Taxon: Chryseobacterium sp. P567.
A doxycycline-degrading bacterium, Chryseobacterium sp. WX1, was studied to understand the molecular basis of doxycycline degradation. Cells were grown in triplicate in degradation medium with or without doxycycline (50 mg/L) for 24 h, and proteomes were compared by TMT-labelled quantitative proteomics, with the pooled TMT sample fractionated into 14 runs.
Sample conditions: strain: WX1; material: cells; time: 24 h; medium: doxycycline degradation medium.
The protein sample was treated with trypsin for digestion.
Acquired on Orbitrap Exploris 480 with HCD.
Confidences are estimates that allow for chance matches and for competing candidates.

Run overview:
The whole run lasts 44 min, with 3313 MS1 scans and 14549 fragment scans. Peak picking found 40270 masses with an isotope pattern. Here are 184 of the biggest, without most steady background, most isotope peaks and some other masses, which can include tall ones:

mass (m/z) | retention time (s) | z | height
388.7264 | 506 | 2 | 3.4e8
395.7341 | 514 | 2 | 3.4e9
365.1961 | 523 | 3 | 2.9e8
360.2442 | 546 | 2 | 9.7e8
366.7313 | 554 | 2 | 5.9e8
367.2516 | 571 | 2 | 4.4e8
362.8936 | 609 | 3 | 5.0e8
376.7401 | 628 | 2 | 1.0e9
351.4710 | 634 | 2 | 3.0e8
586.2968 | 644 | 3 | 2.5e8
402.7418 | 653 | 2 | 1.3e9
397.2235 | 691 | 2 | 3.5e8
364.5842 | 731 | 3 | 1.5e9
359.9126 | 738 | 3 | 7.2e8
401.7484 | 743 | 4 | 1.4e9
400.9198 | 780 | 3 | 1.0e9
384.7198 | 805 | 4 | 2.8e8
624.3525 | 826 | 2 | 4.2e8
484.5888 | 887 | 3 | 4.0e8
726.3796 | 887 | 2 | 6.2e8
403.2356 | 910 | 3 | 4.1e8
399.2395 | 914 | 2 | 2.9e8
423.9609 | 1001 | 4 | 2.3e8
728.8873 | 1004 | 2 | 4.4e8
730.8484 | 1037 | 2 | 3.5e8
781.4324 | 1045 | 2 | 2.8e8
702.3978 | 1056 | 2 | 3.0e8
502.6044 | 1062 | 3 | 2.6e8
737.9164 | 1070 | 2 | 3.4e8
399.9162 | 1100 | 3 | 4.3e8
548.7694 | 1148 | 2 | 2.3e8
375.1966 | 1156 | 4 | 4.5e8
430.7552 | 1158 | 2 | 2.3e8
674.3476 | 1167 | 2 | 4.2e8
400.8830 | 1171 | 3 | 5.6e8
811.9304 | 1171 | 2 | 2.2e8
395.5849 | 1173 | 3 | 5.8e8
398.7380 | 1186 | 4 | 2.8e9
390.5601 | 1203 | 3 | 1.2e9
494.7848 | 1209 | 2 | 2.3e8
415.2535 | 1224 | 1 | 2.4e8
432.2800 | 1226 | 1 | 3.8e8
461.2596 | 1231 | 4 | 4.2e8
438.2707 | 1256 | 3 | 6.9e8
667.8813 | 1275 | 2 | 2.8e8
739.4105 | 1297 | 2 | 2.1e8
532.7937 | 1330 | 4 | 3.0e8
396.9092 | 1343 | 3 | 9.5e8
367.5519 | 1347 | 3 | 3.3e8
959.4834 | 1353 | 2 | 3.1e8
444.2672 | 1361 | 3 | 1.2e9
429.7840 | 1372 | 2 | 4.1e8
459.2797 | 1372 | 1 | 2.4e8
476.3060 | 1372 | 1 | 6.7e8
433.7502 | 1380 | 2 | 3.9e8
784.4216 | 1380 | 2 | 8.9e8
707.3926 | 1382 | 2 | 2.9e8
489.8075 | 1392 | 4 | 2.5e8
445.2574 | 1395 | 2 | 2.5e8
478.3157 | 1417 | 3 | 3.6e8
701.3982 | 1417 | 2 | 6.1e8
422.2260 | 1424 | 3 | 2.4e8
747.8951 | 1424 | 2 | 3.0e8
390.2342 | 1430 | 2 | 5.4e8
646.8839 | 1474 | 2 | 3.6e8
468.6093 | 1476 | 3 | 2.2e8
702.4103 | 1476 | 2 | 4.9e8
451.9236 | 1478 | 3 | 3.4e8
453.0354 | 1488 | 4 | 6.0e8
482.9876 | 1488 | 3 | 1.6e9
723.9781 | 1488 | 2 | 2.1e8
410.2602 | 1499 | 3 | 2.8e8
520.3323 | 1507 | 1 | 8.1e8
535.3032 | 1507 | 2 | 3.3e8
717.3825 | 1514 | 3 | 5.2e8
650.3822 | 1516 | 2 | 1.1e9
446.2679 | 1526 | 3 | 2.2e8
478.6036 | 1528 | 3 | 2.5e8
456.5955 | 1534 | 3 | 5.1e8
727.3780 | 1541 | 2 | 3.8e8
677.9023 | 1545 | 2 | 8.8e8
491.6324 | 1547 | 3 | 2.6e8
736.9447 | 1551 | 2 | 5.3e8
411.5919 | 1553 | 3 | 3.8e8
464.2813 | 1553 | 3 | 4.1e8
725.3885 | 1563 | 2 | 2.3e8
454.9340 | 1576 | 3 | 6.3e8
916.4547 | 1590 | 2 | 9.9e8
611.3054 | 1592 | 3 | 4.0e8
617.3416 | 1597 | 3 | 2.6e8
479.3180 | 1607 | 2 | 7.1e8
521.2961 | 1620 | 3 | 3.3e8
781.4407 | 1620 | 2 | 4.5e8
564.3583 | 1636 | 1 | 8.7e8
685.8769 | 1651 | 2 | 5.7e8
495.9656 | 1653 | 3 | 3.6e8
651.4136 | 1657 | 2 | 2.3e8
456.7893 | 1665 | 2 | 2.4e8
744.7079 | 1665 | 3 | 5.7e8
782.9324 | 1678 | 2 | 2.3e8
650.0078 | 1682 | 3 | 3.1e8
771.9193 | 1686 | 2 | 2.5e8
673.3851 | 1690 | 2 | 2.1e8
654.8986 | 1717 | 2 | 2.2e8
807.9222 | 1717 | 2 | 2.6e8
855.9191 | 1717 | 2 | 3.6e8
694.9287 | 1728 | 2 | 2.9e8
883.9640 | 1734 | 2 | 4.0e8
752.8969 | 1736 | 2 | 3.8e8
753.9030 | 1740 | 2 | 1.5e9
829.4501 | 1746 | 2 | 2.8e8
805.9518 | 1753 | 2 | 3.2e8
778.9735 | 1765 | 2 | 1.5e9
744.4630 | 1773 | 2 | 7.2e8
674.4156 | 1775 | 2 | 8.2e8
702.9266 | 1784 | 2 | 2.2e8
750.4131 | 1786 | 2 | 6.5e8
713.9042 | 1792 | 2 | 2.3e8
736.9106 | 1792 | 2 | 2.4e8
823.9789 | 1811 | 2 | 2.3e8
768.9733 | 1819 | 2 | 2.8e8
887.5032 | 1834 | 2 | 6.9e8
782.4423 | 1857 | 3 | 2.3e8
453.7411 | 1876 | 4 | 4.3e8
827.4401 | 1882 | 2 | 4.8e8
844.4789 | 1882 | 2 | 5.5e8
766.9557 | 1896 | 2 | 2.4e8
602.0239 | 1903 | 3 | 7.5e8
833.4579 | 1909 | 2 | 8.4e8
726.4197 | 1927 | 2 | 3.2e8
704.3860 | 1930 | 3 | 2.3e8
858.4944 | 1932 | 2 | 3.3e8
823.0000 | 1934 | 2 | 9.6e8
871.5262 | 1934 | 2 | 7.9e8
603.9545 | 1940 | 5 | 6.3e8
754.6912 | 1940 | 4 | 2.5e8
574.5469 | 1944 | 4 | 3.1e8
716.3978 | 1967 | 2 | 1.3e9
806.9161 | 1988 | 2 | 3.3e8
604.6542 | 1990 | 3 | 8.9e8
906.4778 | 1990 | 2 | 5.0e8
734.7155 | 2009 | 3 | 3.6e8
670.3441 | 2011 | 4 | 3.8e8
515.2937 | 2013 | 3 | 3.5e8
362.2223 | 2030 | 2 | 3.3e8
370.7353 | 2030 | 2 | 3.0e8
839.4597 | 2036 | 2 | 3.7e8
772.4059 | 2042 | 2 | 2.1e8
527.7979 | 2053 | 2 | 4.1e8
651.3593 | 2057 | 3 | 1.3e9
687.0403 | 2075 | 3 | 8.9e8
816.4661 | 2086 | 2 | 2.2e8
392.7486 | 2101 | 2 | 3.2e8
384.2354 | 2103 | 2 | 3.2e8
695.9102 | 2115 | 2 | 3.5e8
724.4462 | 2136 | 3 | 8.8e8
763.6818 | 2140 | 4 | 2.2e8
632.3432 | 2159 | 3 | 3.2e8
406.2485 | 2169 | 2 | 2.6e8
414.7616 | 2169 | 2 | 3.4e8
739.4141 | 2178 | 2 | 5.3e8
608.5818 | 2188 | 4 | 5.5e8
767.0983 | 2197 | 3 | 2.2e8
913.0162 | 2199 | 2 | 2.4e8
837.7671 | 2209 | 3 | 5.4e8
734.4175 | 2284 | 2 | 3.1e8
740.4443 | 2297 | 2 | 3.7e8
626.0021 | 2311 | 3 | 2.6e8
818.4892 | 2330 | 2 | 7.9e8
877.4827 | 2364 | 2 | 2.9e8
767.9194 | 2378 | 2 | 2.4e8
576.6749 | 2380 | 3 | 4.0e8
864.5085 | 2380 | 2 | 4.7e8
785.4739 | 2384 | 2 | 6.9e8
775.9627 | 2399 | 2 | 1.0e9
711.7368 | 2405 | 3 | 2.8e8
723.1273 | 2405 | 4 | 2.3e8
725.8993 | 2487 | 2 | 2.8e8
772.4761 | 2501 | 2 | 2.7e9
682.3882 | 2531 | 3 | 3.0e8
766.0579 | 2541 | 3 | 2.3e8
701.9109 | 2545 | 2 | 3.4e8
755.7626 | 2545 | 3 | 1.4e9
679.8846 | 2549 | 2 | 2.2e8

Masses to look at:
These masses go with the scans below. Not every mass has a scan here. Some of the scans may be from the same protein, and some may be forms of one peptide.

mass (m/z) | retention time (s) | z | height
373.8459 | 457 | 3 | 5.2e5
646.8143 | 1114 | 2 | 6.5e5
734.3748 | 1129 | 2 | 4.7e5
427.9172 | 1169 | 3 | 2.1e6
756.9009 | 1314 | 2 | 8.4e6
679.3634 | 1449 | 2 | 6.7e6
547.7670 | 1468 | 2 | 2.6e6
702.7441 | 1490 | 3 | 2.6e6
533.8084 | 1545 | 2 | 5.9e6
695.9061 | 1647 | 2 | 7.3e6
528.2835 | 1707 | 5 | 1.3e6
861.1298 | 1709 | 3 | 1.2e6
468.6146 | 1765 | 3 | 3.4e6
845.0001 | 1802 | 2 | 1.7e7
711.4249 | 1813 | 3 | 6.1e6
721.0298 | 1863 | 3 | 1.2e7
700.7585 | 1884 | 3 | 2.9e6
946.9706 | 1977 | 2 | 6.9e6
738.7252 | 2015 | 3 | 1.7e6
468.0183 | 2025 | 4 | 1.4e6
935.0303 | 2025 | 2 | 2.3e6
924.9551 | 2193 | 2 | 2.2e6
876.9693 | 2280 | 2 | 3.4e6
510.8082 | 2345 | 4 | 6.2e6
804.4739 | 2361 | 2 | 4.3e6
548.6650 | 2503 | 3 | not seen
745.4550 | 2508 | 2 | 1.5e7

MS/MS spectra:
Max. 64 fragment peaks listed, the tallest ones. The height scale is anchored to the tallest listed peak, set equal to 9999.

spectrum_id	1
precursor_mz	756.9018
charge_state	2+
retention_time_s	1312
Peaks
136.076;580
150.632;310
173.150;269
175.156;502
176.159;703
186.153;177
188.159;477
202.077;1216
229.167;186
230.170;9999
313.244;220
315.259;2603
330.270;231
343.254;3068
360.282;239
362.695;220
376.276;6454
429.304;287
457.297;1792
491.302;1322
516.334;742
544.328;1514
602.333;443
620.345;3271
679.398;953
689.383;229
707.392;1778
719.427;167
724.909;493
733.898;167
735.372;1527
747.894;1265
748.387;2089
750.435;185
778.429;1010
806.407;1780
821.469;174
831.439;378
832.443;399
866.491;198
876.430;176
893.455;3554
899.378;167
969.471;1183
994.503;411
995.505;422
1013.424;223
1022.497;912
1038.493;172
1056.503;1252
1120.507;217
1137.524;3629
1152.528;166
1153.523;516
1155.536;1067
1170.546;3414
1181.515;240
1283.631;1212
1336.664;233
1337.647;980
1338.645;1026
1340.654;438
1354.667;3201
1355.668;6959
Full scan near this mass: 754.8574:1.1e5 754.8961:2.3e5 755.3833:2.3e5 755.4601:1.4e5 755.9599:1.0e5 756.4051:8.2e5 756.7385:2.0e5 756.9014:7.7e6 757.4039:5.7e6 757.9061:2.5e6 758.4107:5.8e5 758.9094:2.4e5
First choice: (tmt)-INSYADEDK(tmt), probability 99%
Ions assigned:
136.076 imm. Y
230.170 intact tag
315.259 a(1)
343.254 b(1)
376.276 y(1)
429.304 a(2)
457.297 b(2)
491.302 y(2)
516.334 a(3)
544.328 b(3)
602.333 y(3)-18
620.345 y(3)
679.398 a(4)
689.383 b(4)-18
707.392 b(4)
735.372 y(4)
747.894 p-18(2+)
748.387 p-17(2+)
750.435 a(5)
778.429 b(5)
806.407 y(5)
876.430 b(6)-17
893.455 b(6)
969.471 y(6)
994.503 a(7)
995.505 a(7) M+1
1022.497 b(7)
1038.493 y(7)-18
1056.503 y(7)
1120.507 b(8)-17
1137.524 b(8)
1152.528 y(8)-18
1153.523 y(8)-17
1170.546 y(8)

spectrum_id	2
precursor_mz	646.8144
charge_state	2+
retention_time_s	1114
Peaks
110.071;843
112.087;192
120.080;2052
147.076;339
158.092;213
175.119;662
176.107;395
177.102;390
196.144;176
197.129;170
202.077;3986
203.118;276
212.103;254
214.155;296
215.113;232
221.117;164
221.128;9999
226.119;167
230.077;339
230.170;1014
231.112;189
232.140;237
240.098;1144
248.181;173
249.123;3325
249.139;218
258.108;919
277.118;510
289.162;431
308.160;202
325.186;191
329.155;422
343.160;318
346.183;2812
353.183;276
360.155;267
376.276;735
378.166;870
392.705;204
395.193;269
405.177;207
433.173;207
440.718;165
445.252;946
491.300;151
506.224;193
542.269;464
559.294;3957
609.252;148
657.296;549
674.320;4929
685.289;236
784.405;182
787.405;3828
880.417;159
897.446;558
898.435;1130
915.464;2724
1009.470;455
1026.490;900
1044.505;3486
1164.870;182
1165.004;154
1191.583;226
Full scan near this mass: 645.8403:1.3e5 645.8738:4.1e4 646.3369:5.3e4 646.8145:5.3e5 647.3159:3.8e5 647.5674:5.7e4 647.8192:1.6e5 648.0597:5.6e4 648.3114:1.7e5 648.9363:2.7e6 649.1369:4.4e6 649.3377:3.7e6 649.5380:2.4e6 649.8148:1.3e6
First choice: TFEQIDNVGGGR, probability 99%
Ions assigned:
112.087 imm. R-17
120.080 imm. F
158.092 y(1)-17
175.119 y(1)
215.113 y(2)-17
221.128 a(2)
230.077 internal-DN
231.112 b(2)-18
232.140 y(2)
240.098 internal-EQ-18
249.123 b(2)
258.108 internal-EQ
277.118 internal-FE
289.162 y(3)
329.155 y(4)-17
343.160 internal-IDN
346.183 y(4)
360.155 b(3)-18
378.166 b(3)
405.177 internal-FEQ
445.252 y(5)
506.224 b(4)
542.269 y(6)-17
559.294 y(6)
657.296 y(7)-17
674.320 y(7)
787.405 y(8)
897.446 y(9)-18
898.435 y(9)-17
915.464 y(9)
1026.490 y(10)-18
1044.505 y(10)
1191.583 y(11)

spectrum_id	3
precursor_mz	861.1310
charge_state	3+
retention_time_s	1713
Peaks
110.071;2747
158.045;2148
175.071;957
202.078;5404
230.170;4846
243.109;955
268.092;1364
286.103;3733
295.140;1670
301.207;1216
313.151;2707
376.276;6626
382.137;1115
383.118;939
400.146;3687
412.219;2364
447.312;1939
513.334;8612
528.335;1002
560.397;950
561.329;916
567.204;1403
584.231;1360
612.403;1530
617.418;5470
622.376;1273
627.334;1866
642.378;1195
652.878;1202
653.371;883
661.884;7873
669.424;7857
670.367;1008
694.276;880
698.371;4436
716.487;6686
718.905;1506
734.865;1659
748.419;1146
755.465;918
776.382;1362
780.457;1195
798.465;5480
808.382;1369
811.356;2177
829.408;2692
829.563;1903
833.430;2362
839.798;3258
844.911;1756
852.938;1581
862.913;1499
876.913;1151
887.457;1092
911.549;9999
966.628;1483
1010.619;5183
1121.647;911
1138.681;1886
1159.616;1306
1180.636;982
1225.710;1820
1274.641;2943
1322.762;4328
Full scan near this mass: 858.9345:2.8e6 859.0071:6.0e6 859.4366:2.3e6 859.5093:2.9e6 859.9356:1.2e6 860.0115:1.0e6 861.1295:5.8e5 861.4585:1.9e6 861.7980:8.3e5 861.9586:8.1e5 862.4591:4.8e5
First choice: (tmt)-ALNNLSTTDDHGM(ox)HIVGLAK(tmt), probability 99%
Ions assigned:
110.071 imm. H
230.170 intact tag
301.207 b(1)
376.276 y(1)
447.312 y(2)
528.335 b(3)
560.397 y(3)
617.418 y(4)
642.378 b(4)
716.487 y(5)
734.865 b(12)(2+)
755.465 b(5)
808.382 b(13)(2+)
829.563 y(6)
839.798 p-64(3+)
876.913 b(14)(2+)
966.628 y(7)
1159.616 b(9)
1274.641 b(10)

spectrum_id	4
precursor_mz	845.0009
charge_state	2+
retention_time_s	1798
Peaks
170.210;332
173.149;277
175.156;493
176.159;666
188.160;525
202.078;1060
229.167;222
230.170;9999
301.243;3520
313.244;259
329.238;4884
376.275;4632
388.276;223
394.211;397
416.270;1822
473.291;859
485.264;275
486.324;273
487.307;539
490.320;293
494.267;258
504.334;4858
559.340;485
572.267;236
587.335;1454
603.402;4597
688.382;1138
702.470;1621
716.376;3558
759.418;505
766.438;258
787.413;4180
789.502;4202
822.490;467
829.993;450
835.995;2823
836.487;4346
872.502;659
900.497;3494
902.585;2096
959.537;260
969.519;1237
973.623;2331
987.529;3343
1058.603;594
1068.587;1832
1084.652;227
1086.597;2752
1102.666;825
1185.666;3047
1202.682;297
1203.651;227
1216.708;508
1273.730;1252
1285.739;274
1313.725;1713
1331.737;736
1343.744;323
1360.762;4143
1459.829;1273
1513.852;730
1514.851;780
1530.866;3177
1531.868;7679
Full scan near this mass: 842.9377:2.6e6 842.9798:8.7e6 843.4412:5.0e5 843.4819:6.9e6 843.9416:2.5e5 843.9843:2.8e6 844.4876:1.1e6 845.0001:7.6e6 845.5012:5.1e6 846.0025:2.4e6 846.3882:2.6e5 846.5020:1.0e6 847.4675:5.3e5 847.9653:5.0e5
First choice: (tmt)-VSGNEALSVVQK(tmt), probability 99%
Ions assigned:
230.170 intact tag
301.243 a(1)
329.238 b(1)
376.275 y(1)
388.276 a(2)
416.270 b(2)
473.291 b(3)
486.324 y(2)-18
504.334 y(2)
559.340 a(4)
587.335 b(4)
603.402 y(3)
688.382 a(5)
702.470 y(4)
716.376 b(5)
759.418 a(6)
787.413 b(6)
789.502 y(5)
835.995 p-18(2+)
836.487 p-17(2+)
872.502 a(7)
900.497 b(7)
902.585 y(6)
959.537 a(8)
969.519 b(8)-18
973.623 y(7)
987.529 b(8)
1058.603 a(9)
1068.587 b(9)-18
1084.652 y(8)-18
1086.597 b(9)
1102.666 y(8)
1185.666 b(10)
1216.708 y(9)
1273.730 y(10)
1313.725 b(11)
1343.744 y(11)-17
1360.762 y(11)

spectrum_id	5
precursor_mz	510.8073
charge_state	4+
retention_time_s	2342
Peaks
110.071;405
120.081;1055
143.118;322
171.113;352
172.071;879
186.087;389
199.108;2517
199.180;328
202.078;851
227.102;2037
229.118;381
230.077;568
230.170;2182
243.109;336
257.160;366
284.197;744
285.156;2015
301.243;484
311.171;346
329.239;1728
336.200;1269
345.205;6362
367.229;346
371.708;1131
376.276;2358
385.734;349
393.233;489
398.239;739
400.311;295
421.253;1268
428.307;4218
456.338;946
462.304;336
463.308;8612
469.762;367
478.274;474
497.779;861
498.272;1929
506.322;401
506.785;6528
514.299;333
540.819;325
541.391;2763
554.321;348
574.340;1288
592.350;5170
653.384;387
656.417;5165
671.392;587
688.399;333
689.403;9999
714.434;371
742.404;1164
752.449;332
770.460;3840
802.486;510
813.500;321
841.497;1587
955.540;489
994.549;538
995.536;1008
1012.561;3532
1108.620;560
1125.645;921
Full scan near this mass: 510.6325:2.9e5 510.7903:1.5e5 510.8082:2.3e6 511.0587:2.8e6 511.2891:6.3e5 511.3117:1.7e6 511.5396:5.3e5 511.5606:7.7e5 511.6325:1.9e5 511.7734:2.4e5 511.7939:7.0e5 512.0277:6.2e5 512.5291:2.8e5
First choice: (tmt)-VVLDNANGLLIPESK(tmt), probability 99%
Ions assigned:
143.118 internal-GL-28
171.113 internal-GL
172.071 internal-NG
186.087 internal-NA
199.108 internal-PE-28
227.102 internal-PE
229.118 internal-LD
230.077 internal-DN
230.170 intact tag
243.109 internal-ANG
284.197 internal-GLL
285.156 internal-NGL
301.243 a(1)
329.239 b(1)
336.200 y(4)-18(2+)
345.205 y(4)(2+)
376.276 y(1)
393.233 y(5)-17(2+)
398.239 internal-NGLL
400.311 a(2)
428.307 b(2)
463.308 y(2)
506.322 y(7)-17(2+)
541.391 b(3)
574.340 y(3)-18
592.350 y(3)
656.417 b(4)
671.392 y(4)-18
689.403 y(4)
752.449 b(5)-18
770.460 b(5)
802.486 y(5)
813.500 a(6)
841.497 b(6)
955.540 b(7)
994.549 b(8)-18
995.536 b(8)-17
1012.561 b(8)
1108.620 b(9)-17
1125.645 b(9)

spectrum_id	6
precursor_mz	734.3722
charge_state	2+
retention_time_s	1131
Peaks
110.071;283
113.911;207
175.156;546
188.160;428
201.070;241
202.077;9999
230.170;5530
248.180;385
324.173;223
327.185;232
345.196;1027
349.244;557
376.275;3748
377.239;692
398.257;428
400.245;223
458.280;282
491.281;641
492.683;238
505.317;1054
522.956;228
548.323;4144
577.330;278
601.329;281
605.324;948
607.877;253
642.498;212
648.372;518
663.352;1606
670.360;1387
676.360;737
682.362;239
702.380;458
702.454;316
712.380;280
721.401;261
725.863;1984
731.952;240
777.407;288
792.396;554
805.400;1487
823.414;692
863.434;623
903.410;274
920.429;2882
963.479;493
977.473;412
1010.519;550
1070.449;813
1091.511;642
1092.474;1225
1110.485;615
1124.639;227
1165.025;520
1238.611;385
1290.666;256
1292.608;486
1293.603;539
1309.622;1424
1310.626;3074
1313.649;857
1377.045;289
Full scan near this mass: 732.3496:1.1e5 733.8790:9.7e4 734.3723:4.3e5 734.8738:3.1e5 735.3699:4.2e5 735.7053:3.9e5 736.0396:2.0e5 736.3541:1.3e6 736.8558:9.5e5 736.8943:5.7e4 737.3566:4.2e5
First choice: (tmt)-FNNAEDGDK(tmt), probability 90%
Ions assigned:
230.170 intact tag
349.244 a(1)
376.275 y(1)
377.239 b(1)
491.281 b(2)
548.323 y(3)
577.330 a(3)
605.324 b(3)
663.352 y(4)
676.360 b(4)
725.863 p-17(2+)
777.407 a(5)
792.396 y(5)
805.400 b(5)
863.434 y(6)
903.410 b(6)-17
920.429 b(6)
977.473 y(7)
1091.511 y(8)
1092.474 b(8)

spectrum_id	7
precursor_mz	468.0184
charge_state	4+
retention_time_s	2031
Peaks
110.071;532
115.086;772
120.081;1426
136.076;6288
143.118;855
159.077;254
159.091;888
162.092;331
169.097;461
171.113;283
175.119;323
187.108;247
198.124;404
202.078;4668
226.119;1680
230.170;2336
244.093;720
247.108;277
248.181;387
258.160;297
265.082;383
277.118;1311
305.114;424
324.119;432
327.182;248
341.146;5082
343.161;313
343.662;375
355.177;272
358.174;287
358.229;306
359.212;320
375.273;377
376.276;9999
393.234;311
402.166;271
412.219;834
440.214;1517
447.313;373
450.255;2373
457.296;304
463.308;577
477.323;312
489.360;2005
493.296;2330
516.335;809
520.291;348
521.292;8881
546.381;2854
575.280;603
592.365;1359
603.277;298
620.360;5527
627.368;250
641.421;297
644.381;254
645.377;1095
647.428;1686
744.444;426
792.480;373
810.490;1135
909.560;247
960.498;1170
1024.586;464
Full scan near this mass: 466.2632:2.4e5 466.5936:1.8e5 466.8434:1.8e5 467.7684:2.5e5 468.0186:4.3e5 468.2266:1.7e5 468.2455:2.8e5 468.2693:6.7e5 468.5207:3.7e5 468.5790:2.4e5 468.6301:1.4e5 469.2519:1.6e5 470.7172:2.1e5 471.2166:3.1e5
First choice: (tmt)-YGAVPQDVYTGLK(tmt), probability 99%
Ions assigned:
136.076 imm. Y
143.118 internal-AV-28
159.077 internal-TG
171.113 internal-AV
198.124 internal-PQ-28
226.119 internal-PQ
230.170 intact tag
244.093 internal-QD
341.146 internal-PQD
343.161 internal-QDV
376.276 y(1)
393.234 b(1)
440.214 internal-VPQD
450.255 b(2)
489.360 y(2)
493.296 a(3)
521.292 b(3)
546.381 y(3)
592.365 a(4)
603.277 internal-PQDVY
620.360 b(4)
647.428 y(4)
792.480 y(5)-18
810.490 y(5)
909.560 y(6)
960.498 b(7)
1024.586 y(7)

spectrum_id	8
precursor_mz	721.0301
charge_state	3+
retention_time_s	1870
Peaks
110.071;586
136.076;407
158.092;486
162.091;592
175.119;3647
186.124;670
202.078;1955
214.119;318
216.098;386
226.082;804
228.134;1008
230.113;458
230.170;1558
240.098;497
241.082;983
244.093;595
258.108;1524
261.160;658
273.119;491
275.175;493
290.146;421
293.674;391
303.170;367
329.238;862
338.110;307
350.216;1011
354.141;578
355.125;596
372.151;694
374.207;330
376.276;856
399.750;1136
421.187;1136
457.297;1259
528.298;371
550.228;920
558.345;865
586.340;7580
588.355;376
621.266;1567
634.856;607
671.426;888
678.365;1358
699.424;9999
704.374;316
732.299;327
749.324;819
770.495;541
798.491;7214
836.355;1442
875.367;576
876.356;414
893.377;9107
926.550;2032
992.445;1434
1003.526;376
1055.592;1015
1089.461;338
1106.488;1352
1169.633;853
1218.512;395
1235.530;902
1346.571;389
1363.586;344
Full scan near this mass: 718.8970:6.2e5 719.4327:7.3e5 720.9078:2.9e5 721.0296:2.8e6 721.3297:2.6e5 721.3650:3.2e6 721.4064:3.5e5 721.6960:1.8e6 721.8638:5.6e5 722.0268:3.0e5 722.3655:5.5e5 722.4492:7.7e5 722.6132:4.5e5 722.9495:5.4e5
First choice: (tmt)-VQELVQENVGSQAEMDR, probability 99%
Ions assigned:
158.092 y(1)-17
175.119 y(1)
186.124 internal-NV-28
214.119 internal-NV
216.098 internal-SQ
226.082 internal-EN-18
228.134 internal-VQ
230.113 internal-QE-28
230.170 intact tag
240.098 internal-QE-18
244.093 internal-EN
258.108 internal-QE
273.119 y(2)-17
290.146 y(2)
329.238 b(1)
354.141 internal-QEN-18
372.151 internal-QEN
421.187 y(3)
457.297 b(2)
550.228 y(4)
558.345 a(3)
586.340 b(3)
621.266 y(5)
671.426 a(4)
699.424 b(4)
732.299 y(6)-17
749.324 y(6)
770.495 a(5)
798.491 b(5)
836.355 y(7)
875.367 y(8)-18
876.356 y(8)-17
893.377 y(8)
926.550 b(6)
992.445 y(9)
1055.592 b(7)
1089.461 y(10)-17
1106.488 y(10)
1169.633 b(8)
1218.512 y(11)-17
1235.530 y(11)
1346.571 y(12)-17
1363.586 y(12)

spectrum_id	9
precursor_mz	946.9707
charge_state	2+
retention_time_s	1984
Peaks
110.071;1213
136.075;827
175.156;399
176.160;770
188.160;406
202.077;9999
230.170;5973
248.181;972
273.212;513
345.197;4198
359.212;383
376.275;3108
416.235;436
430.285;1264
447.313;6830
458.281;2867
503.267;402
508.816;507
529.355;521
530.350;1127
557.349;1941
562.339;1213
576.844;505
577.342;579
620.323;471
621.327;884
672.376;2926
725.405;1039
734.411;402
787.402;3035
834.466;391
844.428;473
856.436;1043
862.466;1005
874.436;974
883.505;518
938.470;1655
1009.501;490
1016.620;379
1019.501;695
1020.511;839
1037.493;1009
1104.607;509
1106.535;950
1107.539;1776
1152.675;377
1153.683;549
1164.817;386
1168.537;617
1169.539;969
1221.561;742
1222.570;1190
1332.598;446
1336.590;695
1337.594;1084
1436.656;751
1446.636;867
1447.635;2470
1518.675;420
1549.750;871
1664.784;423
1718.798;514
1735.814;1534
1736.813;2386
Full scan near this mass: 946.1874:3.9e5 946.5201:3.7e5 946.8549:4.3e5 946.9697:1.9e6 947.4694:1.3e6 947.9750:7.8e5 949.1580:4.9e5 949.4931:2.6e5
First choice: (tmt)-DLVDDSYMYDAK(tmt), probability 99%
Ions assigned:
136.075 imm. Y
230.170 intact tag
345.197 b(1)
376.275 y(1)
430.285 a(2)
447.313 y(2)
458.281 b(2)
529.355 a(3)
557.349 b(3)
562.339 y(3)
672.376 b(4)
725.405 y(4)
787.402 b(5)
856.436 y(5)
874.436 b(6)
1009.501 a(7)
1019.501 y(6)
1020.511 y(6) M+1
1037.493 b(7)
1106.535 y(7)
1168.537 b(8)
1221.561 y(8)
1336.590 y(9)
1337.594 y(9) M+1
1446.636 b(10)

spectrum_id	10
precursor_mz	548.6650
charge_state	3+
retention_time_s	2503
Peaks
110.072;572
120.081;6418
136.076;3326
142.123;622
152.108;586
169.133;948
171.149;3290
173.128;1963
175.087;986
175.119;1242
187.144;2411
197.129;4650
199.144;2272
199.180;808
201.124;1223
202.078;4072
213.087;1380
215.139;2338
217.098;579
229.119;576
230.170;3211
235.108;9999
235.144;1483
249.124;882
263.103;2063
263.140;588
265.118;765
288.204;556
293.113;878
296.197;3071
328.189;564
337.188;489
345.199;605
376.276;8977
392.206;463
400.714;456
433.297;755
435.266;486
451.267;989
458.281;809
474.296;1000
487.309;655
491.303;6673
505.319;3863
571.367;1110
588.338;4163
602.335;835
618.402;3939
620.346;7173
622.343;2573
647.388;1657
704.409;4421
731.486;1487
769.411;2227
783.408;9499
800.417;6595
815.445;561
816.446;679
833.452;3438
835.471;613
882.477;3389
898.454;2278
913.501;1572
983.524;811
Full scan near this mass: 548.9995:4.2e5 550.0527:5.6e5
First choice: (tmt)-MLNPDIILEK(tmt), probability 99%
Ions assigned:
230.170 intact tag
376.276 y(1)
474.296 b(2)
487.309 y(2)-18
505.319 y(2)
588.338 b(3)
618.402 y(3)
731.486 y(4)
800.417 b(5)
913.501 b(6)

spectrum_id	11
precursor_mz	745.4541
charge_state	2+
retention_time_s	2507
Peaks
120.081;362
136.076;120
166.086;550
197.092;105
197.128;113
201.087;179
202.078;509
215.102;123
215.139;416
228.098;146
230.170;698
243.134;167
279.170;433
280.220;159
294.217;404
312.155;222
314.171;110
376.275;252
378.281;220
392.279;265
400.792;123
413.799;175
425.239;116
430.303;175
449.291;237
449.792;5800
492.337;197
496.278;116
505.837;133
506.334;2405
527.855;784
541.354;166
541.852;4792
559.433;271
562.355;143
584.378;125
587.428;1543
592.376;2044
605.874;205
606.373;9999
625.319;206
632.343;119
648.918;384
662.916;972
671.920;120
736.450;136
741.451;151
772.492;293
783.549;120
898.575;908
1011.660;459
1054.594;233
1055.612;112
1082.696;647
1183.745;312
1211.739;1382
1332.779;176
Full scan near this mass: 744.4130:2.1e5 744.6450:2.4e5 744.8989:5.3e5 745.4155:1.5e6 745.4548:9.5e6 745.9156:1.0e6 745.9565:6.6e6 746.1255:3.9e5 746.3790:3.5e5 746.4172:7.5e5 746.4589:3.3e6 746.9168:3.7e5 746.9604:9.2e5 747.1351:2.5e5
First choice: (tmt)-K(tmt)PVDLAEIF, probability 99%
Ions assigned:
120.081 imm. F
166.086 y(1)
197.128 internal-PV
201.087 internal-AE
215.102 internal-VD
215.139 internal-EI-28
230.170 intact tag
243.134 internal-EI
279.170 y(2)
312.155 internal-PVD
314.171 internal-LAE
425.239 internal-PVDL
449.792 b(4)(2+)
496.278 internal-PVDLA
506.334 b(5)(2+)
541.852 b(6)(2+)
559.433 a(1)
587.428 b(1)
606.373 b(7)(2+)
625.319 internal-PVDLAE
662.916 b(8)(2+)
736.450 p-18(2+)
783.549 b(3)
898.575 b(4)
1011.660 b(5)
1082.696 b(6)
1183.745 a(7)
1211.739 b(7)

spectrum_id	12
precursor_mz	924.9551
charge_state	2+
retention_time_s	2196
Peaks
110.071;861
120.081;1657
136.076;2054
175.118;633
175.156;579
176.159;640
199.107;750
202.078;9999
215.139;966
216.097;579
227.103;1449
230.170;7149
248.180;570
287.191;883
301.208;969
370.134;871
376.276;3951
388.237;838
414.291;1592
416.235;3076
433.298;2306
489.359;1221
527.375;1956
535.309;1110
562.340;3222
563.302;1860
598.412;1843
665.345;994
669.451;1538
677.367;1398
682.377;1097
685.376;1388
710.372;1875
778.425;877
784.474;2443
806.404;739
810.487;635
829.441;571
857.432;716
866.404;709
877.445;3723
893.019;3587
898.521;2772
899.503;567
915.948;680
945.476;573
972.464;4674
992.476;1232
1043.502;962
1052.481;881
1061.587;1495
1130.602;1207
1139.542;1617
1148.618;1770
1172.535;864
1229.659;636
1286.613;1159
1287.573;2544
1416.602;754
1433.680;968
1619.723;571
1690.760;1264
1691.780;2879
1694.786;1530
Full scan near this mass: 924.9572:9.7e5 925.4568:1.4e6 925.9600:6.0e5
First choice: (tmt)-GEFFFDAEDEGK(tmt), probability 99%
Ions assigned:
120.081 imm. F
230.170 intact tag
287.191 b(1)
376.276 y(1)
388.237 a(2)
416.235 b(2)
433.298 y(2)
535.309 a(3)
562.340 y(3)
563.302 b(3)
677.367 y(4)
682.377 a(4)
710.372 b(4)
806.404 y(5)
829.441 a(5)
857.432 b(5)
877.445 y(6)
915.948 p-18(2+)
972.464 b(6)
992.476 y(7)
1043.502 b(7)
1139.542 y(8)
1172.535 b(8)
1286.613 y(9)
1287.573 b(9)
1416.602 b(10)
1433.680 y(10)

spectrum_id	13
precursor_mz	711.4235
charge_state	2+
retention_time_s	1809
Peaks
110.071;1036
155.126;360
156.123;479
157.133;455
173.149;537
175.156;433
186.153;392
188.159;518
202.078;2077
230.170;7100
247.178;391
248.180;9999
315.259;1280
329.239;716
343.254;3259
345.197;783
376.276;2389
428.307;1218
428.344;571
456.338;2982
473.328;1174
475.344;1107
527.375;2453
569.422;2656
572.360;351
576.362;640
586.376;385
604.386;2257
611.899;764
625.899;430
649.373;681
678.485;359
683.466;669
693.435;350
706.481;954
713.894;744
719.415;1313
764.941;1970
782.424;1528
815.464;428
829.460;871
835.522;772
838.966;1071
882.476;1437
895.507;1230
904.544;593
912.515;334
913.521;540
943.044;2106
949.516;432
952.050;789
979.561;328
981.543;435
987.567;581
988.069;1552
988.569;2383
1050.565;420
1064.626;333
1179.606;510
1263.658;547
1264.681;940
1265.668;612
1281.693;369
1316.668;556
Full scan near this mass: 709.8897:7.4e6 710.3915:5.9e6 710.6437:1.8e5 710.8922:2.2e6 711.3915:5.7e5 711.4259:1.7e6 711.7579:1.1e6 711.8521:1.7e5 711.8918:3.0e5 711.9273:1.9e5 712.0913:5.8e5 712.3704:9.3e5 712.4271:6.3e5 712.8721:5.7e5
First choice: (tmt)-QTLFTEPK(tmt), probability 65%; (tmt)-VVGFADVEK(tmt), probability 10%
Ions assigned, assuming the first:
230.170 intact tag
376.276 y(1)
473.328 y(2)
572.360 b(3)
949.516 b(6)
1064.626 y(7)

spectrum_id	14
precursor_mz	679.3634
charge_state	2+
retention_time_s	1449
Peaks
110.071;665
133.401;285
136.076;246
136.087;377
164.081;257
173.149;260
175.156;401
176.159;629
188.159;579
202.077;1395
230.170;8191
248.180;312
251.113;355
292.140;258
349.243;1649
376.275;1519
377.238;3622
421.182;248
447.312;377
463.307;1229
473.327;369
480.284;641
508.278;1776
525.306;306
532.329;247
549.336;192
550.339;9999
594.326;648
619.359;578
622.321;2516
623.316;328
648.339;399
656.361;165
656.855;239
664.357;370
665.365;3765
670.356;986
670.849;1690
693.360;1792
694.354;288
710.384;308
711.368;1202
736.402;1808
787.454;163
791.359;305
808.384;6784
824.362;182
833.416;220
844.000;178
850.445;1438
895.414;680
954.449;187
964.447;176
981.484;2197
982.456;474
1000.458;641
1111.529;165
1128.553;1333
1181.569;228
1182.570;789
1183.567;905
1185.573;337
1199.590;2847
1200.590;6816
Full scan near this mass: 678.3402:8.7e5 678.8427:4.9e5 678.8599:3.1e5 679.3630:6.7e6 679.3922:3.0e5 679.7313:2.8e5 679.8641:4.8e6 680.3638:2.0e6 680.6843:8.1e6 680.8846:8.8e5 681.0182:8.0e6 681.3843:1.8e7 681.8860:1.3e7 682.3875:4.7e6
First choice: (tmt)-FMNAN(deam)SSK(tmt), probability 99%
Ions assigned:
230.170 intact tag
349.243 a(1)
376.275 y(1)
377.238 b(1)
463.307 y(2)
480.284 a(2)
508.278 b(2)
532.329 y(3)-18
550.339 y(3)
594.326 a(3)
622.321 b(3)
648.339 y(4)-17
665.365 y(4)
670.356 p-18(2+)
670.849 p-17(2+)
693.360 b(4)
736.402 y(5)
791.359 b(5)-17
808.384 b(5)
833.416 y(6)-17
850.445 y(6)
895.414 b(6)
954.449 a(7)
981.484 y(7)
982.456 b(7)

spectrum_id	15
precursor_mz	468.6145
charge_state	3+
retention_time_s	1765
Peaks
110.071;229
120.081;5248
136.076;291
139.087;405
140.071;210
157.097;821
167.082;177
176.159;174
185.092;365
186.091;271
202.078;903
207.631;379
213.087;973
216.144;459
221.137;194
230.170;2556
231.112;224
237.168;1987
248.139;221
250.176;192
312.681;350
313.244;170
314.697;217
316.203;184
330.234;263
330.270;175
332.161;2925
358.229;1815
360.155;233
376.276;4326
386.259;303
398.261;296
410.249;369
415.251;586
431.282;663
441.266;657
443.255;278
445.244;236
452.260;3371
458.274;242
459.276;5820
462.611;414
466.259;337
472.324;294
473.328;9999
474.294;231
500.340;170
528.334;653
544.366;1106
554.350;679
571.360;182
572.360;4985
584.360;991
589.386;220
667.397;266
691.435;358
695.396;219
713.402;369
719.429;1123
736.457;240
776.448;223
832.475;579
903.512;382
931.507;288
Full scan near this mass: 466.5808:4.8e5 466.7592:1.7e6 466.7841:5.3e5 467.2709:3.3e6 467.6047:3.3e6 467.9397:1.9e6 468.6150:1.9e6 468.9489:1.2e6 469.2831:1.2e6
First choice: (tmt)-QTLFT(-h2o)EPK(tmt), probability 60%; (tmt)-QTLFTE(-h2o)PK(tmt), probability 30%
Ions assigned, assuming the first:
120.081 imm. F
185.092 internal-T(-h2o)E-28
213.087 internal-T(-h2o)E
230.170 intact tag
231.112 internal-FT(-h2o)
237.168 y(2)(2+)
330.234 a(1)
358.229 b(1)
360.155 internal-FT(-h2o)E
376.276 y(1)
431.282 a(2)
441.266 b(2)-18
445.244 internal-TLFT(-h2o)
459.276 b(2)
462.611 p-18(3+)
473.328 y(2)
544.366 a(3)
554.350 b(3)-18
572.360 b(3)
584.360 y(3)-18
667.397 y(4)-18
691.435 a(4)
719.429 b(4)
832.475 y(5)
903.512 a(6)
931.507 b(6)

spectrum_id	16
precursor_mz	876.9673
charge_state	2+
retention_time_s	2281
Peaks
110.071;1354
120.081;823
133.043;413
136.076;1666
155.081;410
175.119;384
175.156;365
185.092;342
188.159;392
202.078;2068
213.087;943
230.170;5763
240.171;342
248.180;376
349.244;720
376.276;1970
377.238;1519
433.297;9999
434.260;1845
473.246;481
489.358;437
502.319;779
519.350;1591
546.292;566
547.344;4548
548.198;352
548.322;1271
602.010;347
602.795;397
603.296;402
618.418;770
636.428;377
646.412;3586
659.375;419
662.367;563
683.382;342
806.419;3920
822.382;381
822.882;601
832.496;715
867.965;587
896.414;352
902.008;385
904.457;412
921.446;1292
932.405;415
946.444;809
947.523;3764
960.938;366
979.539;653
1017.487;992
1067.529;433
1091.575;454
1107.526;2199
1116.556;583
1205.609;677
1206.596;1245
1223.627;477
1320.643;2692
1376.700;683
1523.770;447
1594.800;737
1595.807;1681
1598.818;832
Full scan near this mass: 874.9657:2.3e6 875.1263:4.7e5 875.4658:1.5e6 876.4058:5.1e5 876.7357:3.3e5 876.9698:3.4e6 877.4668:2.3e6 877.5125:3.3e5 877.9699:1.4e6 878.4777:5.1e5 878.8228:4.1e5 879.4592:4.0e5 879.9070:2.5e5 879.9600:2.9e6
First choice: (tmt)-FGLVWDGSNN(deam)GK(tmt), probability 99%
Ions assigned:
120.081 imm. F
230.170 intact tag
349.244 a(1)
376.276 y(1)
377.238 b(1)
433.297 y(2)
434.260 b(2)
519.350 a(3)
547.344 b(3)
548.322 y(3)
618.418 a(4)
646.412 b(4)
662.367 y(4)
806.419 y(6)
832.496 b(5)
867.965 p-18(2+)
921.446 y(7)
947.523 b(6)
1091.575 b(8)
1107.526 y(8)
1205.609 b(9)
1206.596 y(9)
1320.643 b(10)
1376.700 y(11)

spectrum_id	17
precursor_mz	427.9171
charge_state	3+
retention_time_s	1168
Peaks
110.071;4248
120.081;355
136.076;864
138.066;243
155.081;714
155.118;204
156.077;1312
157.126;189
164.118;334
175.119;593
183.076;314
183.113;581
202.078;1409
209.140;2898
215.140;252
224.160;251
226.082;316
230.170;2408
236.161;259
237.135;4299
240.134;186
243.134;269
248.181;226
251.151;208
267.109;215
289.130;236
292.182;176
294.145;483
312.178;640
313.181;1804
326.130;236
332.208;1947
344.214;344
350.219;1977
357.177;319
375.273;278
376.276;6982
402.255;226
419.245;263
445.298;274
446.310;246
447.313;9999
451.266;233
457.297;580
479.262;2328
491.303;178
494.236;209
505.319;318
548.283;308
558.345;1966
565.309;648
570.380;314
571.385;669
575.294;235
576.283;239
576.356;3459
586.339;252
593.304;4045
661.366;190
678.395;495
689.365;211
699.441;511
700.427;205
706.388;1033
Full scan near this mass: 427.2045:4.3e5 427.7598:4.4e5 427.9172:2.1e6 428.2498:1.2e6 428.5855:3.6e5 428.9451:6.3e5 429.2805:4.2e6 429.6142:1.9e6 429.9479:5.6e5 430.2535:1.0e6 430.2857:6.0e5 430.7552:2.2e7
First choice: HVLENLEAK(tmt), probability 99%
Ions assigned:
110.071 imm. H
209.140 a(2)
215.140 internal-LE-28
224.160 y(2)(2+)
230.170 intact tag
237.135 b(2)
240.134 b(4)(2+)
243.134 internal-LE
332.208 b(3)-18
350.219 b(3)
357.177 internal-LEN
376.276 y(1)
447.313 y(2)
451.266 a(4)
479.262 b(4)
558.345 y(3)-18
565.309 a(5)
575.294 b(5)-18
576.283 b(5)-17
576.356 y(3)
593.304 b(5)
678.395 a(6)
689.365 b(6)-17
706.388 b(6)

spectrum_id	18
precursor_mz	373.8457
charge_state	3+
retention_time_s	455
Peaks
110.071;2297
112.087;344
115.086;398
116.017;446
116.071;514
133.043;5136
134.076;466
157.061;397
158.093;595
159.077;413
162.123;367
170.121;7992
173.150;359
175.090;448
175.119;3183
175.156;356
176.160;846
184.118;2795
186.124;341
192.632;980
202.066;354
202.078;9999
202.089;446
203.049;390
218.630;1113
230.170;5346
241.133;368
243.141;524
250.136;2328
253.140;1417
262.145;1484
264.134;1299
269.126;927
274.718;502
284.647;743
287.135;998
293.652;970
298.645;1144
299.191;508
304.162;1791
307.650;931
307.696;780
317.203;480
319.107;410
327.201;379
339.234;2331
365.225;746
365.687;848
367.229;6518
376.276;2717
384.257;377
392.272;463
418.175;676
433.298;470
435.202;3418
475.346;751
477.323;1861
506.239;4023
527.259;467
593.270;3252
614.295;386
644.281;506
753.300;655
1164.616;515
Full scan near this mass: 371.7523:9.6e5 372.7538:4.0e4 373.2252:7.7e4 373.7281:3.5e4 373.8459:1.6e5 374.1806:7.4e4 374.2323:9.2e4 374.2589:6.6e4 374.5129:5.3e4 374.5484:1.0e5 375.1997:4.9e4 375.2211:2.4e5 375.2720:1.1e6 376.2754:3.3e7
First choice: (tmt)-HC(cam)SAMER, probability 95%
Ions assigned:
110.071 imm. H
112.087 imm. R-17
133.043 imm. C(cam)
158.093 y(1)-17
175.119 y(1)
184.118 b(1)(2+)
230.170 intact tag
264.134 b(2)(2+)
287.135 y(2)-17
298.645 b(3)-18(2+)
304.162 y(2)
307.650 b(3)(2+)
319.107 internal-C(cam)SA
339.234 a(1)
367.229 b(1)
418.175 y(3)-17
435.202 y(3)
506.239 y(4)
527.259 b(2)
593.270 y(5)
614.295 b(3)
753.300 y(6)

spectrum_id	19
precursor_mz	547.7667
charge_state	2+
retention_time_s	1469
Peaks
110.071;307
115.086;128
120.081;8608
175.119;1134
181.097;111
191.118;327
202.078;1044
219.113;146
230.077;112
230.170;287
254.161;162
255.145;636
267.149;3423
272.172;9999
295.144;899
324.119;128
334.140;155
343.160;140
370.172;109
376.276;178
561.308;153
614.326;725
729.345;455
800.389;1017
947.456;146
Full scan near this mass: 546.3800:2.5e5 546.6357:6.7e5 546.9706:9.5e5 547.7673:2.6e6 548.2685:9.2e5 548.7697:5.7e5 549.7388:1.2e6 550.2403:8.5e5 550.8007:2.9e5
First choice: FFADGGLDPR, probability 99%
Ions assigned:
120.081 imm. F
175.119 y(1)
191.118 internal-FA-28
219.113 internal-FA
230.077 internal-DGG
254.161 y(2)-18
255.145 y(2)-17
267.149 a(2)
272.172 y(2)
295.144 b(2)
334.140 internal-FAD
343.160 internal-DGGL
370.172 y(3)-17
614.326 y(6)
729.345 y(7)
800.389 y(8)
947.456 y(9)

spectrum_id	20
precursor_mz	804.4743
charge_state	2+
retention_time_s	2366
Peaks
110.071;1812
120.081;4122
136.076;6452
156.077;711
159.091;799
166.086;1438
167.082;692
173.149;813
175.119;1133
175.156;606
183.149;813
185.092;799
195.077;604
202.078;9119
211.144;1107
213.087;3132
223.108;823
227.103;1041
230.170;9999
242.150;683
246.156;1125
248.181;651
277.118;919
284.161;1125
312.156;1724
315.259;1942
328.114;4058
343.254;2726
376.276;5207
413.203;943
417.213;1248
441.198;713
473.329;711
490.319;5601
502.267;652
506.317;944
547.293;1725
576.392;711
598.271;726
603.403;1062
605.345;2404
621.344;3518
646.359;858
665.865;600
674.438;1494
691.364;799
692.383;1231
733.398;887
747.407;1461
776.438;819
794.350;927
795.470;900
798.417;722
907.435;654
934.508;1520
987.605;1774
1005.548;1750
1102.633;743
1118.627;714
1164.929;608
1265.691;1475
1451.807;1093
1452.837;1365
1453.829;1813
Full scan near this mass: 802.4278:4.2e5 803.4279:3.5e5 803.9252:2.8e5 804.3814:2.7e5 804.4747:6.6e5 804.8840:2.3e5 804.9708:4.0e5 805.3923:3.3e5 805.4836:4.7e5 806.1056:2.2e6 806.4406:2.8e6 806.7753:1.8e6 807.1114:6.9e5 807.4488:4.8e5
First choice: (tmt)-IYDALEAINK(tmt), probability 99%
Ions assigned:
136.076 imm. Y
230.170 intact tag
315.259 a(1)
343.254 b(1)
376.276 y(1)
490.319 y(2)
506.317 b(2)
603.403 y(3)
621.344 b(3)
674.438 y(4)
692.383 b(4)
795.470 p-18(2+)
934.508 b(6)
987.605 y(7)
1005.548 b(7)
1102.633 y(8)
1118.627 b(8)
1265.691 y(9)

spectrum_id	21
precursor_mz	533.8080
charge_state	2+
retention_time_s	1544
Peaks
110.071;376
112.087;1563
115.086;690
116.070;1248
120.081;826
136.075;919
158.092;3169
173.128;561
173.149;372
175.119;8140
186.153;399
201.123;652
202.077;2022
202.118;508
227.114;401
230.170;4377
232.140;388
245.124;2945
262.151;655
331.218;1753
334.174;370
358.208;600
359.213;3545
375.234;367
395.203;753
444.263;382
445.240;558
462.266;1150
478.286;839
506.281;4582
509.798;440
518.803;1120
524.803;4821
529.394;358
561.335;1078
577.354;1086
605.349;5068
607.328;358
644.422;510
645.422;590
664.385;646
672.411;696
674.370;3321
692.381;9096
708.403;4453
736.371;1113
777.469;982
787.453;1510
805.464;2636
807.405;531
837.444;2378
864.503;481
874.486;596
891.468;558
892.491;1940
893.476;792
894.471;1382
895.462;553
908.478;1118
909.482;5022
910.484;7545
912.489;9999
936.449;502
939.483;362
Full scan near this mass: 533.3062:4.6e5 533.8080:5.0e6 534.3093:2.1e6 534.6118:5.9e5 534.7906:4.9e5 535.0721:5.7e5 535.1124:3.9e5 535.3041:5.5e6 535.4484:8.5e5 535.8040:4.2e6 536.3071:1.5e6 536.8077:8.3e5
First choice: (tmt)-EFVSLSR, probability 99%
Ions assigned:
112.087 imm. R-17
120.081 imm. F
158.092 y(1)-17
173.128 internal-SL-28
175.119 y(1)
201.123 internal-SL
230.170 intact tag
245.124 y(2)-17
262.151 y(2)
331.218 a(1)
334.174 internal-FVS
358.208 y(3)-17
359.213 b(1)
375.234 y(3)
445.240 y(4)-17
462.266 y(4)
478.286 a(2)
506.281 b(2)
524.803 p-18(2+)
561.335 y(5)
577.354 a(3)
605.349 b(3)
664.385 a(4)
674.370 b(4)-18
692.381 b(4)
708.403 y(6)
777.469 a(5)
787.453 b(5)-18
805.464 b(5)
864.503 a(6)
874.486 b(6)-18
892.491 b(6)

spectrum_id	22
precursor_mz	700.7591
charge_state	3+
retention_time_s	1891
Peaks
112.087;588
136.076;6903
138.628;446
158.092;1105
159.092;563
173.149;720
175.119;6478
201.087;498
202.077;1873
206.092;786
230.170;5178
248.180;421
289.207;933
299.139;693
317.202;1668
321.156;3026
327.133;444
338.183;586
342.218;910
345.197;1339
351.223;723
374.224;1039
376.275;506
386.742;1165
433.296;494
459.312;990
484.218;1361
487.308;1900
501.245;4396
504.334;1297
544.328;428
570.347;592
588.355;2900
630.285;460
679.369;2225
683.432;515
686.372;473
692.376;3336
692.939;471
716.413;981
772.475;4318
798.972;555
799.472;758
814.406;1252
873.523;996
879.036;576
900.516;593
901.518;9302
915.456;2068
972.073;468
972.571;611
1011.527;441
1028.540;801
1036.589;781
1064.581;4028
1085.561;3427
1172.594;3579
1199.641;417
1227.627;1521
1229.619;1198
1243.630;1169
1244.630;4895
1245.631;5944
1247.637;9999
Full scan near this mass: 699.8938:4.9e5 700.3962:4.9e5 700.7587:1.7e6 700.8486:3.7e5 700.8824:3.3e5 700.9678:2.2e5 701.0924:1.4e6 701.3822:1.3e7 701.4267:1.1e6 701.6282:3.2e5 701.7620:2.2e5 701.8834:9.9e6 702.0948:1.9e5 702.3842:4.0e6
First choice: (tmt)-N(deam)GTAVAIIGK(tmt)PN(deam)AGK(tmt), probability 35%
Ions assigned:
230.170 intact tag
317.202 a(1)
345.197 b(1)
374.224 a(2)
376.275 y(1)
433.296 y(2)
487.308 y(3)-17
504.334 y(3)
716.413 y(5)
798.972 b(12)(2+)
799.472 b(12)(2+) M+1

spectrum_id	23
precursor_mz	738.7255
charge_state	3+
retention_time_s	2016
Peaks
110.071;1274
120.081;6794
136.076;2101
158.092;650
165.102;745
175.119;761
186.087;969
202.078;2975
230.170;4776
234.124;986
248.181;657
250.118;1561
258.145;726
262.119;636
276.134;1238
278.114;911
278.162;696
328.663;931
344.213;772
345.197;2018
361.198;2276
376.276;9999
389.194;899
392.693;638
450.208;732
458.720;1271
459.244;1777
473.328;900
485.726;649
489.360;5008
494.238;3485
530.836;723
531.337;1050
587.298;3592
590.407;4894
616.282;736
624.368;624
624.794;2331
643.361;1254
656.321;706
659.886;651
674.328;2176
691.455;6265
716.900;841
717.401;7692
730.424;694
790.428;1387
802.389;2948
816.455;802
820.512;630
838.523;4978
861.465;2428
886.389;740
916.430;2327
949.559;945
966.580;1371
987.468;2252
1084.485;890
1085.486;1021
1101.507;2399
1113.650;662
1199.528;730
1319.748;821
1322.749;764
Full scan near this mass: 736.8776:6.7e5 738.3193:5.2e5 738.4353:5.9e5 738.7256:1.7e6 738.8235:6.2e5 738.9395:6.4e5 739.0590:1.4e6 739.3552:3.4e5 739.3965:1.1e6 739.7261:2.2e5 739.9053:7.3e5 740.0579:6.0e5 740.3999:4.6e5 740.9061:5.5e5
First choice: (tmt)-N(deam)NQSQNANFQFTTLK(tmt), probability 50%; (tmt)-NN(deam)QSQNANFQFTTLK(tmt), probability 50%
Ions assigned, assuming the first:
120.081 imm. F
158.092 internal-NA-28
186.087 internal-NA
230.170 intact tag
234.124 internal-NF-28
262.119 internal-NF
276.134 internal-FQ
345.197 b(1)
376.276 y(1)
459.244 b(2)
489.360 y(2)
587.298 b(3)
590.407 y(3)
656.321 b(4)-18
674.328 b(4)
691.455 y(4)
802.389 b(5)
820.512 y(5)-18
838.523 y(5)
916.430 b(6)
949.559 y(6)-17
966.580 y(6)
987.468 b(7)
1084.485 b(8)-17
1085.486 b(8)-17 M+1
1101.507 b(8)
1113.650 y(7)

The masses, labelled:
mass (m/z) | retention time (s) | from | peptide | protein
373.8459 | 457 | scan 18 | (tmt)-HC(cam)SAMER | rnr
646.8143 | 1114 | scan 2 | TFEQIDNVGGGR | sppA
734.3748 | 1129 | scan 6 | (tmt)-FNNAEDGDK(tmt) | rnr
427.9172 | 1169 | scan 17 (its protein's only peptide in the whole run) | HVLENLEAK(tmt) | Alpha/beta hydrolase (A0A411DHZ7) (rests on one peptide)
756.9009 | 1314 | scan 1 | (tmt)-INSYADEDK(tmt) | sppA
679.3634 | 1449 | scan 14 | (tmt)-FMNAN(deam)SSK(tmt) | rnr
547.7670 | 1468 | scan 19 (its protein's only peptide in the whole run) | FFADGGLDPR | OmpA family protein (A0A411DJA8) (rests on one peptide)
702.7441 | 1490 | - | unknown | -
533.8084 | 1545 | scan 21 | (tmt)-EFVSLSR | rnr
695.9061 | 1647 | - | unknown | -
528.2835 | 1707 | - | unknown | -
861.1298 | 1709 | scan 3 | (tmt)-ALNNLSTTDDHGM(ox)HIVGLAK(tmt) | Aminopeptidase (A0A411DMC9)
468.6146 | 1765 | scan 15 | (tmt)-QTLFT(-h2o)EPK(tmt) (site uncertain) | Aminopeptidase (A0A411DMC9)
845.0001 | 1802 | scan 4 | (tmt)-VSGNEALSVVQK(tmt) | mnmE
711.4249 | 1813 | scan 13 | (tmt)-QTLFTEPK(tmt) (uncertain) | Aminopeptidase (A0A411DMC9), if the peptide is right
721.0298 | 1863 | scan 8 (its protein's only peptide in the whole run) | (tmt)-VQELVQENVGSQAEMDR | YfhO family protein (A0AAD0YVS5) (rests on one peptide)
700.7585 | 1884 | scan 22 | (tmt)-N(deam)GTAVAIIGK(tmt)PN(deam)AGK(tmt) (only a guess) | mnmE, if the peptide is right
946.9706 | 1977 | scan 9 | (tmt)-DLVDDSYMYDAK(tmt) | rnr
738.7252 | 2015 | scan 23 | (tmt)-N(deam)NQSQNANFQFTTLK(tmt) (site uncertain) | Aminopeptidase (A0A411DMC9)
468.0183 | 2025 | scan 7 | (tmt)-YGAVPQDVYTGLK(tmt) | Aminopeptidase (A0A411DMC9)
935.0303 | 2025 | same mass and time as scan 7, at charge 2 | (tmt)-YGAVPQDVYTGLK(tmt) | Aminopeptidase (A0A411DMC9)
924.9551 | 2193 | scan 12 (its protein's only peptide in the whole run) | (tmt)-GEFFFDAEDEGK(tmt) | Aldo/keto reductase (A0A411DQ77) (rests on one peptide)
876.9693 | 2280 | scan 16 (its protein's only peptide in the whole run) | (tmt)-FGLVWDGSNN(deam)GK(tmt) | Aldo/keto reductase (A0A411DQ77) (rests on one peptide)
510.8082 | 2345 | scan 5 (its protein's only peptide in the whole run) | (tmt)-VVLDNANGLLIPESK(tmt) | Efflux RND transporter periplasmic adaptor subunit (A0A411DI33) (rests on one peptide)
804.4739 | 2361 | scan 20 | (tmt)-IYDALEAINK(tmt) | sppA
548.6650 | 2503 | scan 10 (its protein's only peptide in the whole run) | (tmt)-MLNPDIILEK(tmt) | Alpha/beta hydrolase (A0AAD1DVB6) (rests on one peptide)
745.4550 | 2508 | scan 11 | (tmt)-K(tmt)PVDLAEIF | Aminopeptidase (A0A411DMC9)

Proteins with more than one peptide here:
- Scans 1, 2 and 20: 3 peptides of Signal peptide peptidase SppA (sppA, A0A411DK62, Chryseobacterium indologenes). These scans cover residues 80-89, 291-299 and 474-485 of its 585 residues.
- Scans 3, 7, 11, 15 and 23: 5 peptides of Aminopeptidase (EU348_10080, A0A411DMC9, Chryseobacterium indologenes). These scans cover residues 31-45, 80-88, 126-138, 300-307 and 320-339 of its 400 residues. Scan 13 may belong here too.
- Scans 6, 9, 14, 18 and 21: 5 peptides of Ribonuclease R (rnr, A0A411DS81, Chryseobacterium indologenes). These scans cover residues 26-33, 185-193, 468-474, 572-578 and 633-644 of its 683 residues.
- Scans 12 and 16: 2 peptides of Aldo/keto reductase (EU348_15605, A0A411DQ77, Chryseobacterium indologenes). These scans cover residues 84-107 of its 327 residues.